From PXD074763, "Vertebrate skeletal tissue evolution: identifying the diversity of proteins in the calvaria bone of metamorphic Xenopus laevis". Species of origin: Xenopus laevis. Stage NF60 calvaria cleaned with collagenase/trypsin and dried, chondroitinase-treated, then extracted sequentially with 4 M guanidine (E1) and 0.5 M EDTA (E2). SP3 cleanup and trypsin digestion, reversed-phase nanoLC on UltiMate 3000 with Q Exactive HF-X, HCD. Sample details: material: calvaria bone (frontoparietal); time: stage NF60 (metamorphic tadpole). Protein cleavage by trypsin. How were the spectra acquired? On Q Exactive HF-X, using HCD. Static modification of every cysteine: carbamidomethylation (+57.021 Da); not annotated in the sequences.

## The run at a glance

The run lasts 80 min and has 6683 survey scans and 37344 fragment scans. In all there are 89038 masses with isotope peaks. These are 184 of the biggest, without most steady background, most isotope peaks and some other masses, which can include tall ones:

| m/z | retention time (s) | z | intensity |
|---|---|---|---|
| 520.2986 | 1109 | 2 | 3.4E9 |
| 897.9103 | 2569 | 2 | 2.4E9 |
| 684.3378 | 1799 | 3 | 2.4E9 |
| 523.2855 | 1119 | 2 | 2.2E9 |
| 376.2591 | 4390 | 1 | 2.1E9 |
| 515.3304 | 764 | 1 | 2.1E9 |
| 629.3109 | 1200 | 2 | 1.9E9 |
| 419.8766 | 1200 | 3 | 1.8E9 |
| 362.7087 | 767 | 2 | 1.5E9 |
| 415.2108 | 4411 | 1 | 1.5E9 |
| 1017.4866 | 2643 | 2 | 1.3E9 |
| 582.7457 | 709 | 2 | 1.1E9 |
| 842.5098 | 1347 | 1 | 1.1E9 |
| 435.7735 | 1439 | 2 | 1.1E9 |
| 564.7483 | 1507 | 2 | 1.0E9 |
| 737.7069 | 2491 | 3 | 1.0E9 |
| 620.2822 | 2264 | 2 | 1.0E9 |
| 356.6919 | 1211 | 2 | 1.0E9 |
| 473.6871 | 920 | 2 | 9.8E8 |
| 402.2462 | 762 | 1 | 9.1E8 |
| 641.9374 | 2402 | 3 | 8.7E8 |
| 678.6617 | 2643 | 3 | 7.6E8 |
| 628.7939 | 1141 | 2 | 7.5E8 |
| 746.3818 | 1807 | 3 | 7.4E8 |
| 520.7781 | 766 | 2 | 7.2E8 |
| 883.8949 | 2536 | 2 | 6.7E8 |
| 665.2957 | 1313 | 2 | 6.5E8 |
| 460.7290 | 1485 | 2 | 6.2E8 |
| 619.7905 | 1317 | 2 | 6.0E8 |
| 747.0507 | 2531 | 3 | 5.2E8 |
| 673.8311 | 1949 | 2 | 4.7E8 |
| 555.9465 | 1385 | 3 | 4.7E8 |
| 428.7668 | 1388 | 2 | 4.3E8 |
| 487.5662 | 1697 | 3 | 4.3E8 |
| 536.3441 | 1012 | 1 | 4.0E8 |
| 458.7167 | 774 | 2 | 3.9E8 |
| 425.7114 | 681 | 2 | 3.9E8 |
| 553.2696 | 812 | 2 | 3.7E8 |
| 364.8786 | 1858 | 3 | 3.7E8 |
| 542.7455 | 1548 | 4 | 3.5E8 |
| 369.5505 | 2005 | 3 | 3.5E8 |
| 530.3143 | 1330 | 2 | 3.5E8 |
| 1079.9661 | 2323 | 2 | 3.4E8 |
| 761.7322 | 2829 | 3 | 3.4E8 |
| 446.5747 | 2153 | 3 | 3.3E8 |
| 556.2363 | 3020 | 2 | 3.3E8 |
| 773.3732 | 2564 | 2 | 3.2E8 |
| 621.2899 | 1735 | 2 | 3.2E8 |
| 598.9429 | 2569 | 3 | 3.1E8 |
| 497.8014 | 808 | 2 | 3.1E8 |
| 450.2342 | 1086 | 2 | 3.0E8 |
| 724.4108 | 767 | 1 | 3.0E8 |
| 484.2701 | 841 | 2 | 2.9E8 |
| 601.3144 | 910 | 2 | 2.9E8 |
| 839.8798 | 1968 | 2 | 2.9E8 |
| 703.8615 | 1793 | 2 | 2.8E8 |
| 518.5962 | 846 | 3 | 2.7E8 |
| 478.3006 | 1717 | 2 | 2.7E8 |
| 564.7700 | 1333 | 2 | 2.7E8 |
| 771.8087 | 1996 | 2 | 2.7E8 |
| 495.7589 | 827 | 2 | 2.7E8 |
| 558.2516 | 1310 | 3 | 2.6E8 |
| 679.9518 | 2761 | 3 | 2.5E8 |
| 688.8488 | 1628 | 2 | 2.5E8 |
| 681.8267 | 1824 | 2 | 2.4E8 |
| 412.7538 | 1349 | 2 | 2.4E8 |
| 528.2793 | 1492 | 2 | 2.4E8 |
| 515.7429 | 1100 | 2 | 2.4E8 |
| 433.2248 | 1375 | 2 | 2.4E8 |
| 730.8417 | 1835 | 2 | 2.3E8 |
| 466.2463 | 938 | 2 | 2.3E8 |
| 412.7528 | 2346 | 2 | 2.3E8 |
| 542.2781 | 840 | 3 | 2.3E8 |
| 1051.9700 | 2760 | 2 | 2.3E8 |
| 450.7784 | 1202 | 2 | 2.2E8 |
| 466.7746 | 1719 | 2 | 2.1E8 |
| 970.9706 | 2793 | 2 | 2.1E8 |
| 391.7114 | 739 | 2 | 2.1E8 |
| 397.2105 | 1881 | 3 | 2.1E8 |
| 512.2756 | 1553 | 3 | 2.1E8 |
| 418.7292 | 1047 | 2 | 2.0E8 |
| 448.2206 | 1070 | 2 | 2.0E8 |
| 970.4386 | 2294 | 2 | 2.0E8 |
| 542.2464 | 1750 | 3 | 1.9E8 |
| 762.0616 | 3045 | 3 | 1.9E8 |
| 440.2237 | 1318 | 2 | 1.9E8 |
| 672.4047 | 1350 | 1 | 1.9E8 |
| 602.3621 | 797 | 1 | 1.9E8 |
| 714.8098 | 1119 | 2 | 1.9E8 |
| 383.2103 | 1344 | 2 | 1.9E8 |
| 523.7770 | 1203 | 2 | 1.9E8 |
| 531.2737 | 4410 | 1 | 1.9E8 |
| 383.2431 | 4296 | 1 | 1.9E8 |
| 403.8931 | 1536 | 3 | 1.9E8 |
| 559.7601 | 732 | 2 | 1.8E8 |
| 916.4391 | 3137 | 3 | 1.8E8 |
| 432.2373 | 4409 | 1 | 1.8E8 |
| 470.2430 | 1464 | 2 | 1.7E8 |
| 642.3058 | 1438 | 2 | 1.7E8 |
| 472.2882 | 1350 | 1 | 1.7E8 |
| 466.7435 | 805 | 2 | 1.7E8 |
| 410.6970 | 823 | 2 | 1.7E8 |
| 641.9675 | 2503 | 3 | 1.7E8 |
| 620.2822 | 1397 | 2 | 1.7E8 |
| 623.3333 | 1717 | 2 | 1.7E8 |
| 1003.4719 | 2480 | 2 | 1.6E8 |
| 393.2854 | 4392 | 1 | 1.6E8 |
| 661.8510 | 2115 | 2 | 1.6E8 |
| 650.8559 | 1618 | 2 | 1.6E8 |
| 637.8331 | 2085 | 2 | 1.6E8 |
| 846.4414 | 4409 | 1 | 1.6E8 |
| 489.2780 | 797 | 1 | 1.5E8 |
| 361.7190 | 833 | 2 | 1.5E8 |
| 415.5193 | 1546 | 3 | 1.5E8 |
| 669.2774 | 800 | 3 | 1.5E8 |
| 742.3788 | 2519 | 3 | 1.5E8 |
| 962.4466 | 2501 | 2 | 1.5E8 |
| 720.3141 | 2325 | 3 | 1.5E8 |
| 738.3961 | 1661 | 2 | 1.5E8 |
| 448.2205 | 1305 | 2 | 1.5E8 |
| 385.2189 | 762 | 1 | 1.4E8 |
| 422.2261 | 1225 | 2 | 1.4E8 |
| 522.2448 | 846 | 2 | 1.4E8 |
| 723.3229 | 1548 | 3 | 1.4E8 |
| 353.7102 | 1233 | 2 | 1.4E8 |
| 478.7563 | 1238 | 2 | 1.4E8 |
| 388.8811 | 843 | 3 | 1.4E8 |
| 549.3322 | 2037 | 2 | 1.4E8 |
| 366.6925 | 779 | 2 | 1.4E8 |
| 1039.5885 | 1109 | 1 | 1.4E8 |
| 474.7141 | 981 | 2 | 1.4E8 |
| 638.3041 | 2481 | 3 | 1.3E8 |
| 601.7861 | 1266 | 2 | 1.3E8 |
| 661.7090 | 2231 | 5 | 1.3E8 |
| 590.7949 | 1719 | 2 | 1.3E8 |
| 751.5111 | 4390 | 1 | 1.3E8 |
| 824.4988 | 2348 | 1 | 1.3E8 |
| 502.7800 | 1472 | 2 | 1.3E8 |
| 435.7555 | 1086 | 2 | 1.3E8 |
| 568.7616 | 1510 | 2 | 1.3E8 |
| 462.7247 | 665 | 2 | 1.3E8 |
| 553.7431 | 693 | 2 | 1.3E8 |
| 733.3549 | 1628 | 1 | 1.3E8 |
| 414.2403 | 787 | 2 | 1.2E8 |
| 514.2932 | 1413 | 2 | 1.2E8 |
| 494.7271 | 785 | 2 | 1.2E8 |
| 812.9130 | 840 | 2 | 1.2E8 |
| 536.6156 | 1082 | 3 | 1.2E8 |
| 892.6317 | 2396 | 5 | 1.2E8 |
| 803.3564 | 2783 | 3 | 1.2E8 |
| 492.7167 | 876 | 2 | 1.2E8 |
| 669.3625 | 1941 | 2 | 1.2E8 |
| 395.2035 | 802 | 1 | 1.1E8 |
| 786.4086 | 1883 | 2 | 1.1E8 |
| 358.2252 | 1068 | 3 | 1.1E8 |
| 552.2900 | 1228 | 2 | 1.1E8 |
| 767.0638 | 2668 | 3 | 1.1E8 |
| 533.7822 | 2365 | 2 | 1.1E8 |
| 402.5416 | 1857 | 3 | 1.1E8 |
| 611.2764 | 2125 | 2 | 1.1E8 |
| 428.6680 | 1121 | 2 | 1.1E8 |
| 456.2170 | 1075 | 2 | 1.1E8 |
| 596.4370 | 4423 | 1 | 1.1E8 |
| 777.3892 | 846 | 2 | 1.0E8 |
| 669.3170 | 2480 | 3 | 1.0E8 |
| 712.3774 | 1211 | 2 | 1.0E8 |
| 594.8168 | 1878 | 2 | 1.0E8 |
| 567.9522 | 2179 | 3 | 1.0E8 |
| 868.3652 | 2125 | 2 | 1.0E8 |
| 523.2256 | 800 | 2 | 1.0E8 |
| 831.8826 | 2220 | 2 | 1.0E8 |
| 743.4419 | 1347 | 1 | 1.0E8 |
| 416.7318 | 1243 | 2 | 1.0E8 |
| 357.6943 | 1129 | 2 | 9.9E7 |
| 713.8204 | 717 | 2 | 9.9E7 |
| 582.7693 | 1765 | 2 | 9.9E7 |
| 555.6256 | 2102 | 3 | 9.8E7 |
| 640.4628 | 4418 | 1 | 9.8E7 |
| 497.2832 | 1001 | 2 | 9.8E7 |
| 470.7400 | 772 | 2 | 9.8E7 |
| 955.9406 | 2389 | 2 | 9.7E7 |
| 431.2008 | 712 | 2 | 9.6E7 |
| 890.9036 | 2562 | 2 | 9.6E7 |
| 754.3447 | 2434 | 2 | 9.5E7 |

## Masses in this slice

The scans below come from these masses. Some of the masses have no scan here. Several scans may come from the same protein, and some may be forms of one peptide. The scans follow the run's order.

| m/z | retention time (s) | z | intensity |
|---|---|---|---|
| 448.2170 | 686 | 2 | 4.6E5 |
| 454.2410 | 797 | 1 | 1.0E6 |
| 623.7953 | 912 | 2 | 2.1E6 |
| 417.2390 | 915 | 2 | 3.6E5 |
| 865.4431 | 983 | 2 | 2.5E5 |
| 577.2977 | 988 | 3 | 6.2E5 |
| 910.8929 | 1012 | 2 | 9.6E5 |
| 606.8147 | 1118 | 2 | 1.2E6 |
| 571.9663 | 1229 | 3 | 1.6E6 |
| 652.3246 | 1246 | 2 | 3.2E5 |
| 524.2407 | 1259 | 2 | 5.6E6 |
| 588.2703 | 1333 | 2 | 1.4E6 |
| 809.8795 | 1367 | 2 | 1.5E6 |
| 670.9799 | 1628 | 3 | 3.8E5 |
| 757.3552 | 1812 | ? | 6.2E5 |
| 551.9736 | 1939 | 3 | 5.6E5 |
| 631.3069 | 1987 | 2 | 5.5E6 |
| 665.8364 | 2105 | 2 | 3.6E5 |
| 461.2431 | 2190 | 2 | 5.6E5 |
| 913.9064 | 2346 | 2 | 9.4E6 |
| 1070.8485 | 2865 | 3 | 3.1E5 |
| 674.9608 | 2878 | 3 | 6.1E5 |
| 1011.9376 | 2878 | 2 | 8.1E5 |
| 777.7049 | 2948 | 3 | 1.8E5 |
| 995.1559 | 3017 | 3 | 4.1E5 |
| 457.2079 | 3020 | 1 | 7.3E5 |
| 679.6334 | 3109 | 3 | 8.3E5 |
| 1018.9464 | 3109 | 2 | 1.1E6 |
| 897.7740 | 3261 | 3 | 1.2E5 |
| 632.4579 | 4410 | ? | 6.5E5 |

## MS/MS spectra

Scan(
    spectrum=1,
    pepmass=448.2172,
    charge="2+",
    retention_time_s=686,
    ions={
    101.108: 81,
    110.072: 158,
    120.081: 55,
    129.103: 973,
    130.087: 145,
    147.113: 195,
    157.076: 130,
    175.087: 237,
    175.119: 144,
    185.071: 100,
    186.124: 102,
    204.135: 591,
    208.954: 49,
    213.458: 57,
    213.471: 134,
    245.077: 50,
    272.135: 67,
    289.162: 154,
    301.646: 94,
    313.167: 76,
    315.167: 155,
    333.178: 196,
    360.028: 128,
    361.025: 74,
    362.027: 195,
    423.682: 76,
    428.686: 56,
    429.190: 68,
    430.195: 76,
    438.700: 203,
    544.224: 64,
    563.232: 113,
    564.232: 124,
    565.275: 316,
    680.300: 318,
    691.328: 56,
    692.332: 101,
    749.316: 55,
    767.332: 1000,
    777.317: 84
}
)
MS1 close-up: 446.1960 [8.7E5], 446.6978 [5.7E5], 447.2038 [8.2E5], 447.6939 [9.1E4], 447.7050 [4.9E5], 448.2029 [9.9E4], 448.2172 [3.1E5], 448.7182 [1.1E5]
Ranked matches:
#1 KSDFENR, 99%
From: Fibrinogen gamma chain (fgg, P17634)
Fragment assignments:
y1 175.119
y2 289.162
y4 565.275
y5 680.300
y6 767.332
y2-NH3 272.135
y6-H2O 749.316
a1 101.108
imm F 120.081

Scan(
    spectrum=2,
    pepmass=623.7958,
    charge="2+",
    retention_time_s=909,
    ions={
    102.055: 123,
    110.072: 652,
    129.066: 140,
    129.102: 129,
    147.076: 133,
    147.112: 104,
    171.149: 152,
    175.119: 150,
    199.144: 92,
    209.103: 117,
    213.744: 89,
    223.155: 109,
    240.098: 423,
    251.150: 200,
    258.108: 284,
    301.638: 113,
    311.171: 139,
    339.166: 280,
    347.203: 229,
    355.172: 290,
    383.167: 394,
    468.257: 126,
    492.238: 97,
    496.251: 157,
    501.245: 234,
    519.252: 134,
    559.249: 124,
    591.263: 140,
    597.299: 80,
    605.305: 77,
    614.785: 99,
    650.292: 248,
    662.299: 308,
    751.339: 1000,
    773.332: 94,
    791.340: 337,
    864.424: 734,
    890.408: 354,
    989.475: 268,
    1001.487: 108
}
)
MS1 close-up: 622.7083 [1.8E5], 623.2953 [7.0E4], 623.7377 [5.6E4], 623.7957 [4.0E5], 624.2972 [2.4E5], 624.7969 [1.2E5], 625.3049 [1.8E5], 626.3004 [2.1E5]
Ranked matches:
#1 EQVVEAGEEEK, 95%
From: Chloride intracellular channel protein 6 isoform X1 (LOC108707869, A0A8J0UC75)
Fragment assignments:
y1 147.112
y5 591.263
y6 662.299
y7 791.340
y8 890.408
y9 989.475
b2 258.108
y1-H2O 129.102
y7-H2O 773.332
b2-H2O 240.098
b3-H2O 339.166
a1 102.055
precursor-H2O^2 614.785

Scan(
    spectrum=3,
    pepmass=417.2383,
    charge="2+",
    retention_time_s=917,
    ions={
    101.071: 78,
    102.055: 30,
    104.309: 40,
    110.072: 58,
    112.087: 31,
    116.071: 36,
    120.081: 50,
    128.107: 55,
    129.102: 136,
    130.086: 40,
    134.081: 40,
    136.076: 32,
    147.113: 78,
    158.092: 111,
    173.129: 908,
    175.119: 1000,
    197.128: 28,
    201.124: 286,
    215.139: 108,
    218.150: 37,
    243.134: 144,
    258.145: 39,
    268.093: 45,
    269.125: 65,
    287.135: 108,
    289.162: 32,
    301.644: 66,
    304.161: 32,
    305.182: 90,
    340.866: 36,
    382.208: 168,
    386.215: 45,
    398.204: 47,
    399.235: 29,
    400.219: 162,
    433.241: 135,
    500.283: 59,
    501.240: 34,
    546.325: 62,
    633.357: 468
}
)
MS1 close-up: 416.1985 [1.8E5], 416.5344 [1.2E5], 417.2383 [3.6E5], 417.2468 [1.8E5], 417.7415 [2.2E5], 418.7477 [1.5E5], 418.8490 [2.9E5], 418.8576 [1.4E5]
Ranked matches:
#1 TVSLGASAK, 99%
From: Nucleophosmin (npm1, P07222)
Fragment assignments:
y1 147.113
y2 218.150
y3 305.182
y5 433.241
y6 546.325
y7 633.357
b2 201.124
y1-H2O 129.102
y1-NH3 130.086
a2 173.129
int SLG 258.145
int GASA 287.135

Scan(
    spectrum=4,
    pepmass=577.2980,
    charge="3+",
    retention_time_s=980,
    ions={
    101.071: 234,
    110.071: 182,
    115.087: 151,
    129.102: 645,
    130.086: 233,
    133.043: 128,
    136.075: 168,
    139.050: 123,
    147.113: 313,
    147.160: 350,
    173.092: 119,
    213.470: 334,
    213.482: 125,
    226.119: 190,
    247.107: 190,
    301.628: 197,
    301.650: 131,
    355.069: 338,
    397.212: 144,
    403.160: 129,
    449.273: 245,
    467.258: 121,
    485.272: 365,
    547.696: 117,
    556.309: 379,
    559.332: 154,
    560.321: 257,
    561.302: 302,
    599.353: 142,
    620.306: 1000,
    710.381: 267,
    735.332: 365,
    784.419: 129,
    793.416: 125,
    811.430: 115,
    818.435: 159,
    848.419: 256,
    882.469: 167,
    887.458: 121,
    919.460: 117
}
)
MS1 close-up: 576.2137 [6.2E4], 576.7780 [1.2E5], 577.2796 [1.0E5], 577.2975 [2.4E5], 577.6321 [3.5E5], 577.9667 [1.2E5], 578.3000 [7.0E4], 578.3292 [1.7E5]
Ranked matches:
#1 KPATSPQTAIDPM(+15.99)TQK, 90%
From: Fibrinogen gamma chain (fgg, P17634)
Fragment assignments:
y1 147.113
y5 620.306
y6 735.332
y7 848.419
y8 919.460
b5 485.272
b7 710.381
b8 811.430
b9 882.469
y1-H2O 129.102
y1-NH3 130.086
y5-CH4SO 556.309
y5-H2O^2 301.650
y7-CH4SO 784.419
b5-H2O 467.258
b8-H2O 793.416
b8-H2O^2 397.212
imm Q 101.071

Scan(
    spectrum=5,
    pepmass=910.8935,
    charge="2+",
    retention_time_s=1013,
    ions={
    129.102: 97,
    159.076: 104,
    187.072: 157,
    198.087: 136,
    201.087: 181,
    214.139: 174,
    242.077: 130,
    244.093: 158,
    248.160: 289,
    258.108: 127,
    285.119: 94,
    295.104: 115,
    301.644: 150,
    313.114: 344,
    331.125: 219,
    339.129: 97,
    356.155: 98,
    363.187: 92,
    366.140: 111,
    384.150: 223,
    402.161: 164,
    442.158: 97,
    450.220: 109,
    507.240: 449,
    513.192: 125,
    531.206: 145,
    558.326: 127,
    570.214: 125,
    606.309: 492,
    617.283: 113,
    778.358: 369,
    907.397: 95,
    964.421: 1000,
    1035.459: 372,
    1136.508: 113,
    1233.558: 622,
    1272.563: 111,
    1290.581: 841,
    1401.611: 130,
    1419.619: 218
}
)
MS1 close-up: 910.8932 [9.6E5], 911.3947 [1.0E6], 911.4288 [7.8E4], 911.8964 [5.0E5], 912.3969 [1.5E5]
Ranked matches:
#1 ADGSAEGPTAGEGDVGSDTK, 99%
From: Chloride intracellular channel protein 6 isoform X1 (LOC108707869, A0A8J0UC75)
Fragment assignments:
y2 248.160
y3 363.187
y4 450.220
y5 507.240
y6 606.309
y8 778.358
y9 907.397
y10 964.421
y11 1035.459
y12 1136.508
y13 1233.558
y13^2 617.283
y14 1290.581
y15 1419.619
b2 187.072
b3 244.093
b4 331.125
b5 402.161
b6 531.206
y1-H2O 129.102
y14-H2O 1272.563
y15-H2O 1401.611
b4-H2O 313.114
b5-H2O 384.150
b6-H2O 513.192
b7-H2O 570.214
a2 159.076
int AE 201.087
int AEG 258.108

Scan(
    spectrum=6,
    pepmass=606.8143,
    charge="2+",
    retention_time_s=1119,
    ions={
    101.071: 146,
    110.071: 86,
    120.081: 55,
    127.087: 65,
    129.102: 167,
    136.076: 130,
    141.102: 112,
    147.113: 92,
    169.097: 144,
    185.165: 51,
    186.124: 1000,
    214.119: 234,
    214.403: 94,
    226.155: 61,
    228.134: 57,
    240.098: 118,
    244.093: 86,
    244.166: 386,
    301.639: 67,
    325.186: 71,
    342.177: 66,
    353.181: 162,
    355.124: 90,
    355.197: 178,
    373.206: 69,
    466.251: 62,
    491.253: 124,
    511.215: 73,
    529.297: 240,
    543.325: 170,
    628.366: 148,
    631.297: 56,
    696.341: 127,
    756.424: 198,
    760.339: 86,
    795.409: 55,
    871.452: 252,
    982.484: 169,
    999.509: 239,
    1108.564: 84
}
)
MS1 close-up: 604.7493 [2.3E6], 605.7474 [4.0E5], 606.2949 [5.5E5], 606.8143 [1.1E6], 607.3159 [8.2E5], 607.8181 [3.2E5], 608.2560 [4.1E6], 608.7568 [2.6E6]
Ranked matches:
#1 NVQDGAVGVEPK, 99%
From: Chloride intracellular channel protein 6 isoform X1 (LOC108707869, A0A8J0UC75)
Fragment assignments:
y1 147.113
y2 244.166
y3 373.206
y5 529.297
y6 628.366
y8 756.424
y9 871.452
y10 999.509
b2 214.119
b3 342.177
y1-H2O 129.102
y2-H2O 226.155
y3-H2O 355.197
y10-NH3 982.484
y10-H2O^2 491.253
a2 186.124
int VQ 228.134
int QD 244.093
imm Q 101.071

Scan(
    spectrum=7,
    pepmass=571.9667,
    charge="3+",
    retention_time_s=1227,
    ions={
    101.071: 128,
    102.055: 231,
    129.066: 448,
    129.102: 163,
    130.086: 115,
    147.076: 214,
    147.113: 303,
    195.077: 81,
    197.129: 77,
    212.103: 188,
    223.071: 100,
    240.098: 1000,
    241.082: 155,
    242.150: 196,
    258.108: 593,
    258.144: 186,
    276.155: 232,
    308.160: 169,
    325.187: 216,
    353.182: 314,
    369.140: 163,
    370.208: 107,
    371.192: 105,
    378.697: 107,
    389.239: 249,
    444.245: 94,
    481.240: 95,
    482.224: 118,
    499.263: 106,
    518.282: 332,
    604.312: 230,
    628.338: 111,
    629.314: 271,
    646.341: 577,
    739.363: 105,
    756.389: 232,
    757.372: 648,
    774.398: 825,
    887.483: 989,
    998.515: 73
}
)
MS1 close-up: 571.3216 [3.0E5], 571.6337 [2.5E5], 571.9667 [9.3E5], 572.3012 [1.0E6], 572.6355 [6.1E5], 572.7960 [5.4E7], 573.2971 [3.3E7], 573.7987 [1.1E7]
Ranked matches:
#1 KPATSPQTAIDPMTQK, 60%
#2 something unlisted, 40%
From: Fibrinogen gamma chain (fgg, P17634), if the peptide is right
Fragment assignments:
y1 147.113
y5 604.312
y1-H2O 129.102
y1-NH3 130.086
y2-NH3 258.144
imm Q 101.071
Likely interfering peptide: EQIQQELEK (2+), giving b2 258.108, y2 276.155, b3 371.192, y3 389.239, y4 518.282, y5 646.341, y6 774.398, y7 887.483

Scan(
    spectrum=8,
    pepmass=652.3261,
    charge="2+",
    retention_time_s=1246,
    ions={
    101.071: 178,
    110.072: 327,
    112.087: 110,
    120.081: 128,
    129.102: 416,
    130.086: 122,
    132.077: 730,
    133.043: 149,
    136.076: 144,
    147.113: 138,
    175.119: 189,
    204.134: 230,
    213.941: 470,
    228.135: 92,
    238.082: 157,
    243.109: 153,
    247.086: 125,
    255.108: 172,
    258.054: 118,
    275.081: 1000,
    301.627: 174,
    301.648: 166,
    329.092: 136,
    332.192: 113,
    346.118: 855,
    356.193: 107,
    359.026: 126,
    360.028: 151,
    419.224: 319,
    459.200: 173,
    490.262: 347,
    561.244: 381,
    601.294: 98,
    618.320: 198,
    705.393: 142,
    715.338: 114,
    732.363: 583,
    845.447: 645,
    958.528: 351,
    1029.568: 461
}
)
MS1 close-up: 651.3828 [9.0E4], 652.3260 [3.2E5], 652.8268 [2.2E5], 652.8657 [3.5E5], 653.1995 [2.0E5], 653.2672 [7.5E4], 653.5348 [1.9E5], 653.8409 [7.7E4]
Ranked matches:
#1 NCALLNQASQGK, 99%
From: C-type lectin domain family 3 member A homolog (clec3a, Q66KU1)
Fragment assignments:
y1 147.113
y2 204.134
y3 332.192
y4 419.224
y5 490.262
y6 618.320
y7 732.363
y8 845.447
y9 958.528
y10 1029.568
b2 275.081
b3 346.118
b4 459.200
y1-H2O 129.102
y1-NH3 130.086
y6-NH3 601.294
y7-NH3 715.338
b2-NH3 258.054
b3-NH3 329.092
a2 247.086
int LN 228.135
int NQ 243.109
int LNQ 356.193
imm Q 101.071
imm C(cam) 133.043

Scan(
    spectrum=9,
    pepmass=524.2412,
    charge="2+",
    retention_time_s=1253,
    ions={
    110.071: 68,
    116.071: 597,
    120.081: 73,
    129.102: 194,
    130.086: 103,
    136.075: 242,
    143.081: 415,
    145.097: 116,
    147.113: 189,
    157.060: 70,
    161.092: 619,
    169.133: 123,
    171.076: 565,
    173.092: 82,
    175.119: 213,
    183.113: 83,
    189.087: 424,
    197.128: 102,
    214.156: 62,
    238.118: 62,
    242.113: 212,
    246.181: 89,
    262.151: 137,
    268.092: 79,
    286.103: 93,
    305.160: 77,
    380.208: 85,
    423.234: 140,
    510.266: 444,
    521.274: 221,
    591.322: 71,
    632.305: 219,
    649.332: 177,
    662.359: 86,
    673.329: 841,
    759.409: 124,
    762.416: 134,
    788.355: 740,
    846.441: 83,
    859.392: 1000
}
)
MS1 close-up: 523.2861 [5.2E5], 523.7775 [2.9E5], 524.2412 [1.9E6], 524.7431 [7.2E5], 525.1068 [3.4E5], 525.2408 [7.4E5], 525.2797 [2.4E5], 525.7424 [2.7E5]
Ranked matches:
#1 STADYSTFR, 99%
From: Fibrinogen gamma chain (fgg, P17634)
Fragment assignments:
y1 175.119
y3 423.234
y4 510.266
y5 673.329
y6 788.355
y7 859.392
b2 189.087
y2-NH3 305.160
b2-H2O 171.076
b3-H2O 242.113
a2 161.092
int TA-CO 145.097
int TA 173.092
imm F 120.081
imm Y 136.075

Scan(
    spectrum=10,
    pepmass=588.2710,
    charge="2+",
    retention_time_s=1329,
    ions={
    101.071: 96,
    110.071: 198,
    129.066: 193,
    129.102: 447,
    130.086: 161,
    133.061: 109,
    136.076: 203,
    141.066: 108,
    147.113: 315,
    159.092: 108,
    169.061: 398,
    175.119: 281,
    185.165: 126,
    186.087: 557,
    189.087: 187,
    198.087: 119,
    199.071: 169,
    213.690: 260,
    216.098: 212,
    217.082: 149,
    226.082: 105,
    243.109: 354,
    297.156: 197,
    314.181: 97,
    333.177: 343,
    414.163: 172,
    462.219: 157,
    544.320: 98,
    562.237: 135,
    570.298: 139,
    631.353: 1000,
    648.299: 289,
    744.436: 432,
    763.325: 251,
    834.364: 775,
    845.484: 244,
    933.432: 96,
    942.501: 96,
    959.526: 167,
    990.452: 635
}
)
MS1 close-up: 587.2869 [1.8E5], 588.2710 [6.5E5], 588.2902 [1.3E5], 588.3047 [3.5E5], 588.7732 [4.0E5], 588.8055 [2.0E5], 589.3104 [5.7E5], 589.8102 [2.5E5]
Ranked matches:
#1 GQGVADWEGEK, 99%
From: Chloride intracellular channel protein 6 isoform X1 (LOC108707869, A0A8J0UC75)
Fragment assignments:
y1 147.113
y3 333.177
y4 462.219
y5 648.299
y6 763.325
y7 834.364
y8 933.432
y9 990.452
b2 186.087
b3 243.109
y1-H2O 129.102
y1-NH3 130.086
b2-NH3 169.061
b3-NH3 226.082
imm Q 101.071
imm W 159.092

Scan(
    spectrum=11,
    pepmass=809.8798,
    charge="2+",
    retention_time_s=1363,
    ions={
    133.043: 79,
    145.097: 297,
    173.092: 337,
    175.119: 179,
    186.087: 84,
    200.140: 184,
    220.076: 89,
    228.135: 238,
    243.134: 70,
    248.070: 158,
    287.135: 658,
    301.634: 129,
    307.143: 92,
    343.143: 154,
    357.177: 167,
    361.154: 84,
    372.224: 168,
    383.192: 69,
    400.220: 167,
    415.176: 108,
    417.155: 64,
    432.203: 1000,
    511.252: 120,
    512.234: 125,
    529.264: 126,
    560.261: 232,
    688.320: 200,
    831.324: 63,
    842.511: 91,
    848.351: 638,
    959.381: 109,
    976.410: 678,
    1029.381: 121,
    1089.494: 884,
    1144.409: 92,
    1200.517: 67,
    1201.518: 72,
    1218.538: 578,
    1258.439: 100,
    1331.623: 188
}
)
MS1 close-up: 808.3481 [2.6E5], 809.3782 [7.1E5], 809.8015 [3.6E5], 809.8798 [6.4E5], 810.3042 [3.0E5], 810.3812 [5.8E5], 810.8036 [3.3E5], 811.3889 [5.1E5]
Ranked matches:
#1 TANLELQCQQPCR at M+1, 99%
From: a variant or close relative of Fibrinogen gamma chain (fgg, P17634)
Fragment assignments:
y1 175.119
y3 432.203
y4 560.261
y5 688.320
y6 848.351
y7 976.410
y8 1089.494
y9 1218.538
y10 1331.623
b2 173.092
b3 287.135
b4 400.220
b5 529.264
y3-NH3 415.176
y6-NH3 831.324
y7-NH3 959.381
y9-H2O 1200.517
y9-NH3 1201.518
b4-NH3 383.192
b5-H2O 511.252
b5-NH3 512.234
a2 145.097
a4 372.224
int AN 186.087
int NL-CO 200.140
int NL 228.135
int LE 243.134
int NLE 357.177
int QCQ 417.155
imm C(cam) 133.043

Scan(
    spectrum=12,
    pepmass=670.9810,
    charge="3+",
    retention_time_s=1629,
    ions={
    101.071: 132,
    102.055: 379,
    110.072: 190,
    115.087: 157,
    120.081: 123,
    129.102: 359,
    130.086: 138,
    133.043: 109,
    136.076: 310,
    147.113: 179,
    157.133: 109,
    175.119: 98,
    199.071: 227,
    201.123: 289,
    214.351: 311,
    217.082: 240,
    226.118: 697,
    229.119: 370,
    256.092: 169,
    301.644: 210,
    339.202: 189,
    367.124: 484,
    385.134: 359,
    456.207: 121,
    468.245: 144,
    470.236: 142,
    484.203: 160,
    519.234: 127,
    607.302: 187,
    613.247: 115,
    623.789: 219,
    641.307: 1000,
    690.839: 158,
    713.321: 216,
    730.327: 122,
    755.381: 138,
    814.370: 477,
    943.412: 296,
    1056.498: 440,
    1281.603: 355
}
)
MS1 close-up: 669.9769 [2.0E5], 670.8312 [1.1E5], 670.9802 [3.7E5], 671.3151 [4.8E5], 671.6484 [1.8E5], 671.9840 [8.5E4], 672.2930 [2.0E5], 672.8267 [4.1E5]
Ranked matches:
#1 EGSEVEVPQLETGGEHADK, 90%
From: Chloride intracellular channel protein 6 isoform X1 (LOC108707869, A0A8J0UC75)
Fragment assignments:
y1 147.113
y4 470.236
y7 713.321
y8 814.370
y9 943.412
y10 1056.498
y12 1281.603
y12^2 641.307
y13^2 690.839
b7 730.327
y1-H2O 129.102
y1-NH3 130.086
b3-H2O 256.092
b4-H2O 385.134
b5-H2O 484.203
b6-H2O 613.247
a1 102.055
int SE-H2O 199.071
int EV-CO 201.123
int SE 217.082
int PQ 226.118
int EV 229.119
int PQL 339.202
int PQLE 468.245
imm Q 101.071
imm H 110.072

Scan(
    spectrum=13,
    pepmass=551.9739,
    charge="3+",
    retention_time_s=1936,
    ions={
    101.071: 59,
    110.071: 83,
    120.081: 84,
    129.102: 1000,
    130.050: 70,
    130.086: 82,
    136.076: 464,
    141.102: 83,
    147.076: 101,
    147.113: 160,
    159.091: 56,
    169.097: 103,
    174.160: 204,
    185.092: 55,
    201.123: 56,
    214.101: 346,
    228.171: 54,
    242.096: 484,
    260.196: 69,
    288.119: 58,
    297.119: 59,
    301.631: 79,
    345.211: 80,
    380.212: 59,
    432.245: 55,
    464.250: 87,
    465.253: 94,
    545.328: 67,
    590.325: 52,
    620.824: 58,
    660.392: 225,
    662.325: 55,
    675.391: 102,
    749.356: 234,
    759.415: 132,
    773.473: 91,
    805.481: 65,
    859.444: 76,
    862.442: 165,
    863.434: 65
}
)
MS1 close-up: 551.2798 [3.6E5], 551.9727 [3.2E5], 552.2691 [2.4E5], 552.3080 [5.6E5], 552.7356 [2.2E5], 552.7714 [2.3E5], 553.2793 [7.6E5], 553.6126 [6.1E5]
Ranked matches:
#1 VKPAPDDGTLSEALLK, 90%
From: Interleukin enhancer-binding factor 2 homolog isoform X1 (ilf2.S, A0A8J0TQU3)
Fragment assignments:
y1 147.113
y2 260.196
y6 660.392
y7 773.473
b2 228.171
y1-H2O 129.102
y1-NH3 130.086
y12-H2O^2 620.824
b6-H2O 590.325

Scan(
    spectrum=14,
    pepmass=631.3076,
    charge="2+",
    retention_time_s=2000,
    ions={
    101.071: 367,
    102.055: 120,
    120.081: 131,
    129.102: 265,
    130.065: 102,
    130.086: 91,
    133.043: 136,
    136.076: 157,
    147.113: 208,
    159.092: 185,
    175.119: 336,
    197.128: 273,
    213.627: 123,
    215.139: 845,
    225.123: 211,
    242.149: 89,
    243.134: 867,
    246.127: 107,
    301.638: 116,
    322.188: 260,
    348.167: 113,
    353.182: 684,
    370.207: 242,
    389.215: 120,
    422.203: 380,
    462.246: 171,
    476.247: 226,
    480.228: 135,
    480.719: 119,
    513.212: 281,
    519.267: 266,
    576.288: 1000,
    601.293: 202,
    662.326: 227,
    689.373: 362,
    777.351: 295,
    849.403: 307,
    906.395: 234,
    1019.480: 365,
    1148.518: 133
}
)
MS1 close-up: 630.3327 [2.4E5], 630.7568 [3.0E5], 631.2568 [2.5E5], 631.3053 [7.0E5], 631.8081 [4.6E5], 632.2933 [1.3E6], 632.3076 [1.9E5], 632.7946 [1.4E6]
Ranked matches:
#1 IELEDWSNQK, 99%
From: Fibrinogen gamma chain (fgg, P17634)
Fragment assignments:
y1 147.113
y3 389.215
y4 476.247
y5 662.326
y6 777.351
y7 906.395
y8 1019.480
y9 1148.518
b2 243.134
y1-H2O 129.102
y1-NH3 130.086
b2-H2O 225.123
a2 215.139
imm Q 101.071
imm E 102.055
imm W 159.092

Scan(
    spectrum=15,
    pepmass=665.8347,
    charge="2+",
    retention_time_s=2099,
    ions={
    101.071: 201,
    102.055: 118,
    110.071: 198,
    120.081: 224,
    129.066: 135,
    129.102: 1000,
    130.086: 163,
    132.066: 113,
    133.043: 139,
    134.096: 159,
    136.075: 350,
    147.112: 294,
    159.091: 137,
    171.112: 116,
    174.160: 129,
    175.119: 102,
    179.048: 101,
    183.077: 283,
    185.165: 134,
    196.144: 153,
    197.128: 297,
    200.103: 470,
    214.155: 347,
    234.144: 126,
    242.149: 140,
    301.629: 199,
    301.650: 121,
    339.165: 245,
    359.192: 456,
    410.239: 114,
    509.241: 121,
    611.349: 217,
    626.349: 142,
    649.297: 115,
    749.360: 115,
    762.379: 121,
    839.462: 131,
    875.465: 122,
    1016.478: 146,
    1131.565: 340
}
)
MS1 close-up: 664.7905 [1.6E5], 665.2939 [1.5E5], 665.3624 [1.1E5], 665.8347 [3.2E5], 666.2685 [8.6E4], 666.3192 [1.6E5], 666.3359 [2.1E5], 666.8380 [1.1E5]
Ranked matches:
#1 QISNDFPGIPDK, 70%
#2 something unlisted, 30%
From: Matrix metalloproteinase-18 (mmp18, O13065), if the peptide is right
Fragment assignments:
y1 147.112
y3 359.192
y6 626.349
b2 242.149
y1-H2O 129.102
y1-NH3 130.086
a1 101.071
a2 214.155
imm F 120.081

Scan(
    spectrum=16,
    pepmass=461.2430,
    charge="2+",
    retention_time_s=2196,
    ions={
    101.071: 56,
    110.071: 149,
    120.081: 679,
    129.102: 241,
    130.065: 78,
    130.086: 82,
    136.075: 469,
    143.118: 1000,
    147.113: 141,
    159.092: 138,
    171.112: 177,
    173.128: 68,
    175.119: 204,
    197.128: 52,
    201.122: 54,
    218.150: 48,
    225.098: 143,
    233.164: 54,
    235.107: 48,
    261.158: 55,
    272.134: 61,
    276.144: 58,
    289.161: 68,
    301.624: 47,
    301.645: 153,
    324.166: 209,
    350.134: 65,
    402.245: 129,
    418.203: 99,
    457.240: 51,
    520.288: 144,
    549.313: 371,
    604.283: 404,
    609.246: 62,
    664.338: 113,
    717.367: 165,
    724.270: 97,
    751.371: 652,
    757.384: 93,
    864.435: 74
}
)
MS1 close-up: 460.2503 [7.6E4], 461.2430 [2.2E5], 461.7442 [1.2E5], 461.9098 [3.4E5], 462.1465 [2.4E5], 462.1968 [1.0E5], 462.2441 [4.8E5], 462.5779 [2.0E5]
Ranked matches:
#1 GISDFLNR, 99%
From: Fibrinogen gamma chain (fgg, P17634)
Fragment assignments:
y1 175.119
y2 289.161
y3 402.245
y4 549.313
y5 664.338
y6 751.371
b2 171.112
y2-NH3 272.134
a2 143.118
int IS-CO 173.128
int IS 201.122
int FL-CO 233.164
int FL 261.158
int SDF 350.134
imm F 120.081

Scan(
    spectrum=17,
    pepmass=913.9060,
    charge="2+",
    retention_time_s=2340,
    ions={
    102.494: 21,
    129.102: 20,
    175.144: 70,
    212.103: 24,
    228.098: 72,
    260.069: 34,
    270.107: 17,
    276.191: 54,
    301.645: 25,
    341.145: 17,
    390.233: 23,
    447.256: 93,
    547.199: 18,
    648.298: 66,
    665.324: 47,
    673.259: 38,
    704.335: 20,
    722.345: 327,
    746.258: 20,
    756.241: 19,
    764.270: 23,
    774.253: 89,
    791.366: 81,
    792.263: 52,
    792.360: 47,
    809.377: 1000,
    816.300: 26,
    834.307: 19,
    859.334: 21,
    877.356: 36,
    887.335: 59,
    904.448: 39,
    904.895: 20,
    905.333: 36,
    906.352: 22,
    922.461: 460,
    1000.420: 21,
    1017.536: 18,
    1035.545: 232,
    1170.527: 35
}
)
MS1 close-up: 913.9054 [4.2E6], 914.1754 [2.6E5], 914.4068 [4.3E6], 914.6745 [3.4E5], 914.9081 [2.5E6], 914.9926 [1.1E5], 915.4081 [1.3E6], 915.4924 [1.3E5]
Ranked matches: no confident match

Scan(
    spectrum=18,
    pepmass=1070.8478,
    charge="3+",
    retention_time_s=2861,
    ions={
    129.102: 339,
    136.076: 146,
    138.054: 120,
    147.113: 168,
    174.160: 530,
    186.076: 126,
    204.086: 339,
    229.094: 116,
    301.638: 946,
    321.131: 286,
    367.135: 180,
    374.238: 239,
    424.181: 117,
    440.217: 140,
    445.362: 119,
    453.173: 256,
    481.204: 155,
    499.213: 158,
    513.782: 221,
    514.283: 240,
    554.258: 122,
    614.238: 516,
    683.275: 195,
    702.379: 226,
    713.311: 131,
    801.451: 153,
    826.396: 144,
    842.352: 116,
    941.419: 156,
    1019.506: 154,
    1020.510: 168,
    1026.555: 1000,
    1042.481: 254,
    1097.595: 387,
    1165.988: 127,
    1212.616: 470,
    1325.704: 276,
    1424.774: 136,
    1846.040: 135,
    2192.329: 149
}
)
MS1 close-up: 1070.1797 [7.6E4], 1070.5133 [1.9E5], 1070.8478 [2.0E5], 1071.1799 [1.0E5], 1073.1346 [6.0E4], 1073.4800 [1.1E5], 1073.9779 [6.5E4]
Ranked matches:
#1 ESQGNNAELVEPSGAGEDVLDAPQVDNVNLK at M+2, 90%
From: Chloride intracellular channel protein 6 isoform X1 (LOC108707869, A0A8J0UC75)
Fragment assignments:
y1 147.113
y3 374.238
y6 702.379
y7 801.451
y9 1026.555
y9^2 513.782
y10 1097.595
y11 1212.616
y12 1325.704
y13 1424.774
y20^2 1019.506
b10 1042.481
y1-H2O 129.102
b7-H2O 683.275
int NN 229.094
int PSGAGE 499.213
int PQVDN 554.258
y9^2 M+1 514.283

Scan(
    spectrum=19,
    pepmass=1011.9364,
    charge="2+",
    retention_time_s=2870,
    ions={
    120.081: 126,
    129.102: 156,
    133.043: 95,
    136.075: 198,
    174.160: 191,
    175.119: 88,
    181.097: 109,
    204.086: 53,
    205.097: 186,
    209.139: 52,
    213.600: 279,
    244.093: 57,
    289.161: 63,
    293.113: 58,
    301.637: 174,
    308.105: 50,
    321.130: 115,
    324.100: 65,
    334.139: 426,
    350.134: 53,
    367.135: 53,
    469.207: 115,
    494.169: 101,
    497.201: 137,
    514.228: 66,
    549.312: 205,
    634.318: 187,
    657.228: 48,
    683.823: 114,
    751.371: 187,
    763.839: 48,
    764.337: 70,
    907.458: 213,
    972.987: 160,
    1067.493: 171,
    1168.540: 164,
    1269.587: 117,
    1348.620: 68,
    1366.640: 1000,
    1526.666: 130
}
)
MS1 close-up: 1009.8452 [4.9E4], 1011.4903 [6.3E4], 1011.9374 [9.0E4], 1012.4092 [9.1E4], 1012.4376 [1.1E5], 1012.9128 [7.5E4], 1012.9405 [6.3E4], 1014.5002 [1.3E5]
Ranked matches:
#1 FGEYCPTTCGVSDFLNR, 99%
From: a variant or close relative of Fibrinogen gamma chain (fgg, P17634)
Fragment assignments:
y1 175.119
y2 289.161
y4 549.312
y6 751.371
y8 907.458
y9 1067.493
y10 1168.540
y11 1269.587
y12 1366.640
y12^2 683.823
y13 1526.666
y13^2 763.839
b2 205.097
b3 334.139
b4 497.201
b5 657.228
y12-H2O 1348.620
a4 469.207
int EY 293.113
int YC 324.100
int GEY 350.134
imm F 120.081
imm C(cam) 133.043
imm Y 136.075
y13^2 M+1 764.337

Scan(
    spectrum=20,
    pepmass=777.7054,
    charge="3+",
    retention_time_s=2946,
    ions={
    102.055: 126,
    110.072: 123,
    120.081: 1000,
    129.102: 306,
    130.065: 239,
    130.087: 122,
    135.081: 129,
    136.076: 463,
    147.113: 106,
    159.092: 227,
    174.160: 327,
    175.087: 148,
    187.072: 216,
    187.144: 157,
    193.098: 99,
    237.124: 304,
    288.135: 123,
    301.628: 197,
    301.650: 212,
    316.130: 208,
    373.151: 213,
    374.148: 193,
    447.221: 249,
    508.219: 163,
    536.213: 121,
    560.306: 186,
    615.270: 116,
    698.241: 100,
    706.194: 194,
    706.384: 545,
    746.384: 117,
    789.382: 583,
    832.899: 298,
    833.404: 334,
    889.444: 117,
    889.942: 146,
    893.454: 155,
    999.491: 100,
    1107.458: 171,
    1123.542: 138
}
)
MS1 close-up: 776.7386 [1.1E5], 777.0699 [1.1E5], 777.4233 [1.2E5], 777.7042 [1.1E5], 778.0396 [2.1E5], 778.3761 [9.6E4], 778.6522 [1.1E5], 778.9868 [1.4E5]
Ranked matches:
#1 EGFGYLSPNDKTEFWLGNEK, 99%
From: Fibrinogen gamma chain (fgg, P17634)
Fragment assignments:
y1 147.113
y4 447.221
y5 560.306
y6 746.384
y7 893.454
y9 1123.542
y13^2 789.382
y14^2 832.899
y15^2 889.444
y17^2 999.491
b2 187.072
y1-H2O 129.102
y1-NH3 130.087
b3-H2O 316.130
b4-H2O 373.151
b5-H2O 536.213
a1 102.055
imm F 120.081
imm Y 136.076
imm W 159.092
y14^2 M+1 833.404
y15^2 M+1 889.942

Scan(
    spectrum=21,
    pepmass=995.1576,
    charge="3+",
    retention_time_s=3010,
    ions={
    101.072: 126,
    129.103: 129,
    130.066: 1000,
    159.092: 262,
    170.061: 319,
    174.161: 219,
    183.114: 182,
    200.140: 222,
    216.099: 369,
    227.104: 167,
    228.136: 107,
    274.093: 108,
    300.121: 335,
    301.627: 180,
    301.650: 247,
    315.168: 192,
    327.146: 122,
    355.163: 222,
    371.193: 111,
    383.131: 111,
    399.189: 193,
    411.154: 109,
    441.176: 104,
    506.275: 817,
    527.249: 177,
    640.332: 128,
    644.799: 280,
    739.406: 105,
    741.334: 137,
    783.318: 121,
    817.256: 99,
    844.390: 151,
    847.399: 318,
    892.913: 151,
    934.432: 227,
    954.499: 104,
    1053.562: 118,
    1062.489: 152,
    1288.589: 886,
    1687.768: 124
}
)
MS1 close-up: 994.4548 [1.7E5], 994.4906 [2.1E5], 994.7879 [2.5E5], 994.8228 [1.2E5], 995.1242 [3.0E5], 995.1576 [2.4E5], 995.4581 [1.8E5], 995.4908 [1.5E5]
Ranked matches:
#1 TNVPSQVDLVIEPSDVPEQSPEDPYAR at M+2, 90%
From: Chloride intracellular channel protein 6 isoform X1 (LOC108707869, A0A8J0UC75)
Fragment assignments:
y4 506.275
y7 847.399
y8 934.432
y9 1062.489
y11 1288.589
y11^2 644.799
b2 216.099
b3 315.168
b9 954.499
b10 1053.562
int PSD 300.121
int PEQ 355.163
int PSDV 399.189
int PSQVD 527.249
int PSQVDL 640.332
imm Q 101.072

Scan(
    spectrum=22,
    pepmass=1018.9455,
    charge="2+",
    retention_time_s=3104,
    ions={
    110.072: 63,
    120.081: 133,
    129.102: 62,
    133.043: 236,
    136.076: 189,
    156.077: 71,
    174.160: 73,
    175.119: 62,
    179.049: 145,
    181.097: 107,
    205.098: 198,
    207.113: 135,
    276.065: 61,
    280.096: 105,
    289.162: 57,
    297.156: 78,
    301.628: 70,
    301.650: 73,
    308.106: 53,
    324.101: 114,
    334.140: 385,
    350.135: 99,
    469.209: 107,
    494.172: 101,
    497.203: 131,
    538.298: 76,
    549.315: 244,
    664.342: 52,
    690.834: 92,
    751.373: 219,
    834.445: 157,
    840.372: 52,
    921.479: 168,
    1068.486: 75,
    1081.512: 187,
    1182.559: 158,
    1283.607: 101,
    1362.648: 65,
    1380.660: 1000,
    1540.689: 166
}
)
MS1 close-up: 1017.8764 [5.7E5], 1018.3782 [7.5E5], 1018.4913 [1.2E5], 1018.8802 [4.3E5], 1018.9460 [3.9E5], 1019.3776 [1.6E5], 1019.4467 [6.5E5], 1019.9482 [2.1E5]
Against scan 16, the neutral mass is about 1115.41 Da heavier. Shared peaks include scan 16's y1, y2, y4, y5 and y6.
Ranked matches:
#1 FGEYCPTTCGISDFLNR, 99%
From: Fibrinogen gamma chain (fgg, P17634)
Fragment assignments:
y1 175.119
y2 289.162
y4 549.315
y5 664.342
y6 751.373
y8 921.479
y9 1081.512
y10 1182.559
y11 1283.607
y12 1380.660
y12^2 690.834
y13 1540.689
b2 205.098
b3 334.140
b4 497.203
y12-H2O 1362.648
a4 469.209
int YC 324.101
int GEY 350.135
imm F 120.081
imm C(cam) 133.043
imm Y 136.076

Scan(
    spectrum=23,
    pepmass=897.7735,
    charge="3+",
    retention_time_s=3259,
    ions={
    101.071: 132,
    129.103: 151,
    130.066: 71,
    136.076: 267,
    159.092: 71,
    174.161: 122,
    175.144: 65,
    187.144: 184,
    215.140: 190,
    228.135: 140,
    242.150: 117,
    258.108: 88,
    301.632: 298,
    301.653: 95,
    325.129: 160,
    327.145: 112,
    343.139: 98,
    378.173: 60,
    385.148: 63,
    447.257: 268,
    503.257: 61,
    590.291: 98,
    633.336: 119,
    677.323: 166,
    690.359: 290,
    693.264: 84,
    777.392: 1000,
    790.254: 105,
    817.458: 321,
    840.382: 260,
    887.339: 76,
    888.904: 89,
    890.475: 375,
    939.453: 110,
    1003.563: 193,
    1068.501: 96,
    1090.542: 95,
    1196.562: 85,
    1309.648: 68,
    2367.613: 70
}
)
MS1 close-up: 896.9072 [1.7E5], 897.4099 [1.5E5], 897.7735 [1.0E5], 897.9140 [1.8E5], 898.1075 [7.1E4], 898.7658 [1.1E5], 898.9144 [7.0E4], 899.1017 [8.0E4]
Ranked matches:
#1 TIVQYEENIQYLQEVYSSNQNK at M+1, 90%
From: a variant or close relative of Fibrinogen gamma chain (fgg, P17634)
Fragment assignments:
y4 503.257
y5 590.291
y6 677.323
y7 840.382
y8 939.453
y9 1068.501
y10 1196.562
y11 1309.648
b2 215.140
b9 1090.542
y1-H2O 129.103
a2 187.144
imm Q 101.071
imm Y 136.076

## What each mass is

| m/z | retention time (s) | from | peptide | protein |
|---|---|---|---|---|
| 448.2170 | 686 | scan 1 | KSDFENR | fgg |
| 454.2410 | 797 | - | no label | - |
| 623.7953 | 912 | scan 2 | EQVVEAGEEEK | Chloride intracellular channel protein 6 isoform X1 (A0A8J0UC75) |
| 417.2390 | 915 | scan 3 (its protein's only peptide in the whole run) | TVSLGASAK | npm1 (rests on one peptide) |
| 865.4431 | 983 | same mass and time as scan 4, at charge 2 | KPATSPQTAIDPM(+15.99)TQK | fgg |
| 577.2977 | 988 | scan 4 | KPATSPQTAIDPM(+15.99)TQK | fgg |
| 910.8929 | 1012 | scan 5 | ADGSAEGPTAGEGDVGSDTK | Chloride intracellular channel protein 6 isoform X1 (A0A8J0UC75) |
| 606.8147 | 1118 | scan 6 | NVQDGAVGVEPK | Chloride intracellular channel protein 6 isoform X1 (A0A8J0UC75) |
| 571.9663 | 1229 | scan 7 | KPATSPQTAIDPMTQK (uncertain) | fgg, if the peptide is right |
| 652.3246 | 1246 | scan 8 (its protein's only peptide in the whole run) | NCALLNQASQGK | clec3a (rests on one peptide) |
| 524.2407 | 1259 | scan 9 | STADYSTFR | fgg |
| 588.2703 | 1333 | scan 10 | GQGVADWEGEK | Chloride intracellular channel protein 6 isoform X1 (A0A8J0UC75) |
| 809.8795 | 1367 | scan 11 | TANLELQCQQPCR at M+1 | a variant or close relative of fgg |
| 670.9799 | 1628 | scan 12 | EGSEVEVPQLETGGEHADK | Chloride intracellular channel protein 6 isoform X1 (A0A8J0UC75) |
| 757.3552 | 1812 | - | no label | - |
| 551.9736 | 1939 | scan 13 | VKPAPDDGTLSEALLK | ilf2.S |
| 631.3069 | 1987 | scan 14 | IELEDWSNQK | fgg |
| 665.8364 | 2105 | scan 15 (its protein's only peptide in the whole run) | QISNDFPGIPDK (uncertain) | mmp18, if the peptide is right (rests on one peptide) |
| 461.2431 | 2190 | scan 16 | GISDFLNR | fgg |
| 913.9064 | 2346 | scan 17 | no label | - |
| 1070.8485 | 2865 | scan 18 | ESQGNNAELVEPSGAGEDVLDAPQVDNVNLK at M+2 | Chloride intracellular channel protein 6 isoform X1 (A0A8J0UC75) |
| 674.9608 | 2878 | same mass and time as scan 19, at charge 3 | FGEYCPTTCGVSDFLNR | a variant or close relative of fgg |
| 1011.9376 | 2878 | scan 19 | FGEYCPTTCGVSDFLNR | a variant or close relative of fgg |
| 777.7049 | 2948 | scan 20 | EGFGYLSPNDKTEFWLGNEK | fgg |
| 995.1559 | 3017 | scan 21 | TNVPSQVDLVIEPSDVPEQSPEDPYAR at M+2 | Chloride intracellular channel protein 6 isoform X1 (A0A8J0UC75) |
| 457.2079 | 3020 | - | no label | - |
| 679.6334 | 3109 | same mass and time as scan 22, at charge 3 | FGEYCPTTCGISDFLNR | fgg |
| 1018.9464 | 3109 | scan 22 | FGEYCPTTCGISDFLNR | fgg |
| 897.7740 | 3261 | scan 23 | TIVQYEENIQYLQEVYSSNQNK at M+1 | a variant or close relative of fgg |
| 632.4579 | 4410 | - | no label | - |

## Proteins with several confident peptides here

- Scans 1, 4, 9, 11, 14, 16, 19, 20, 22 and 23: 10 peptides of Fibrinogen gamma chain (fgg, P17634) or of its close relatives. Scan 7 may belong here too.
- Scans 2, 5, 6, 10, 12, 18 and 21: 7 peptides of Chloride intracellular channel protein 6 isoform X1 (LOC108707869, A0A8J0UC75). These scans cover residues 192-210, 255-265, 420-430, 452-463, 538-557, 583-613 and 623-649 of its 937 residues.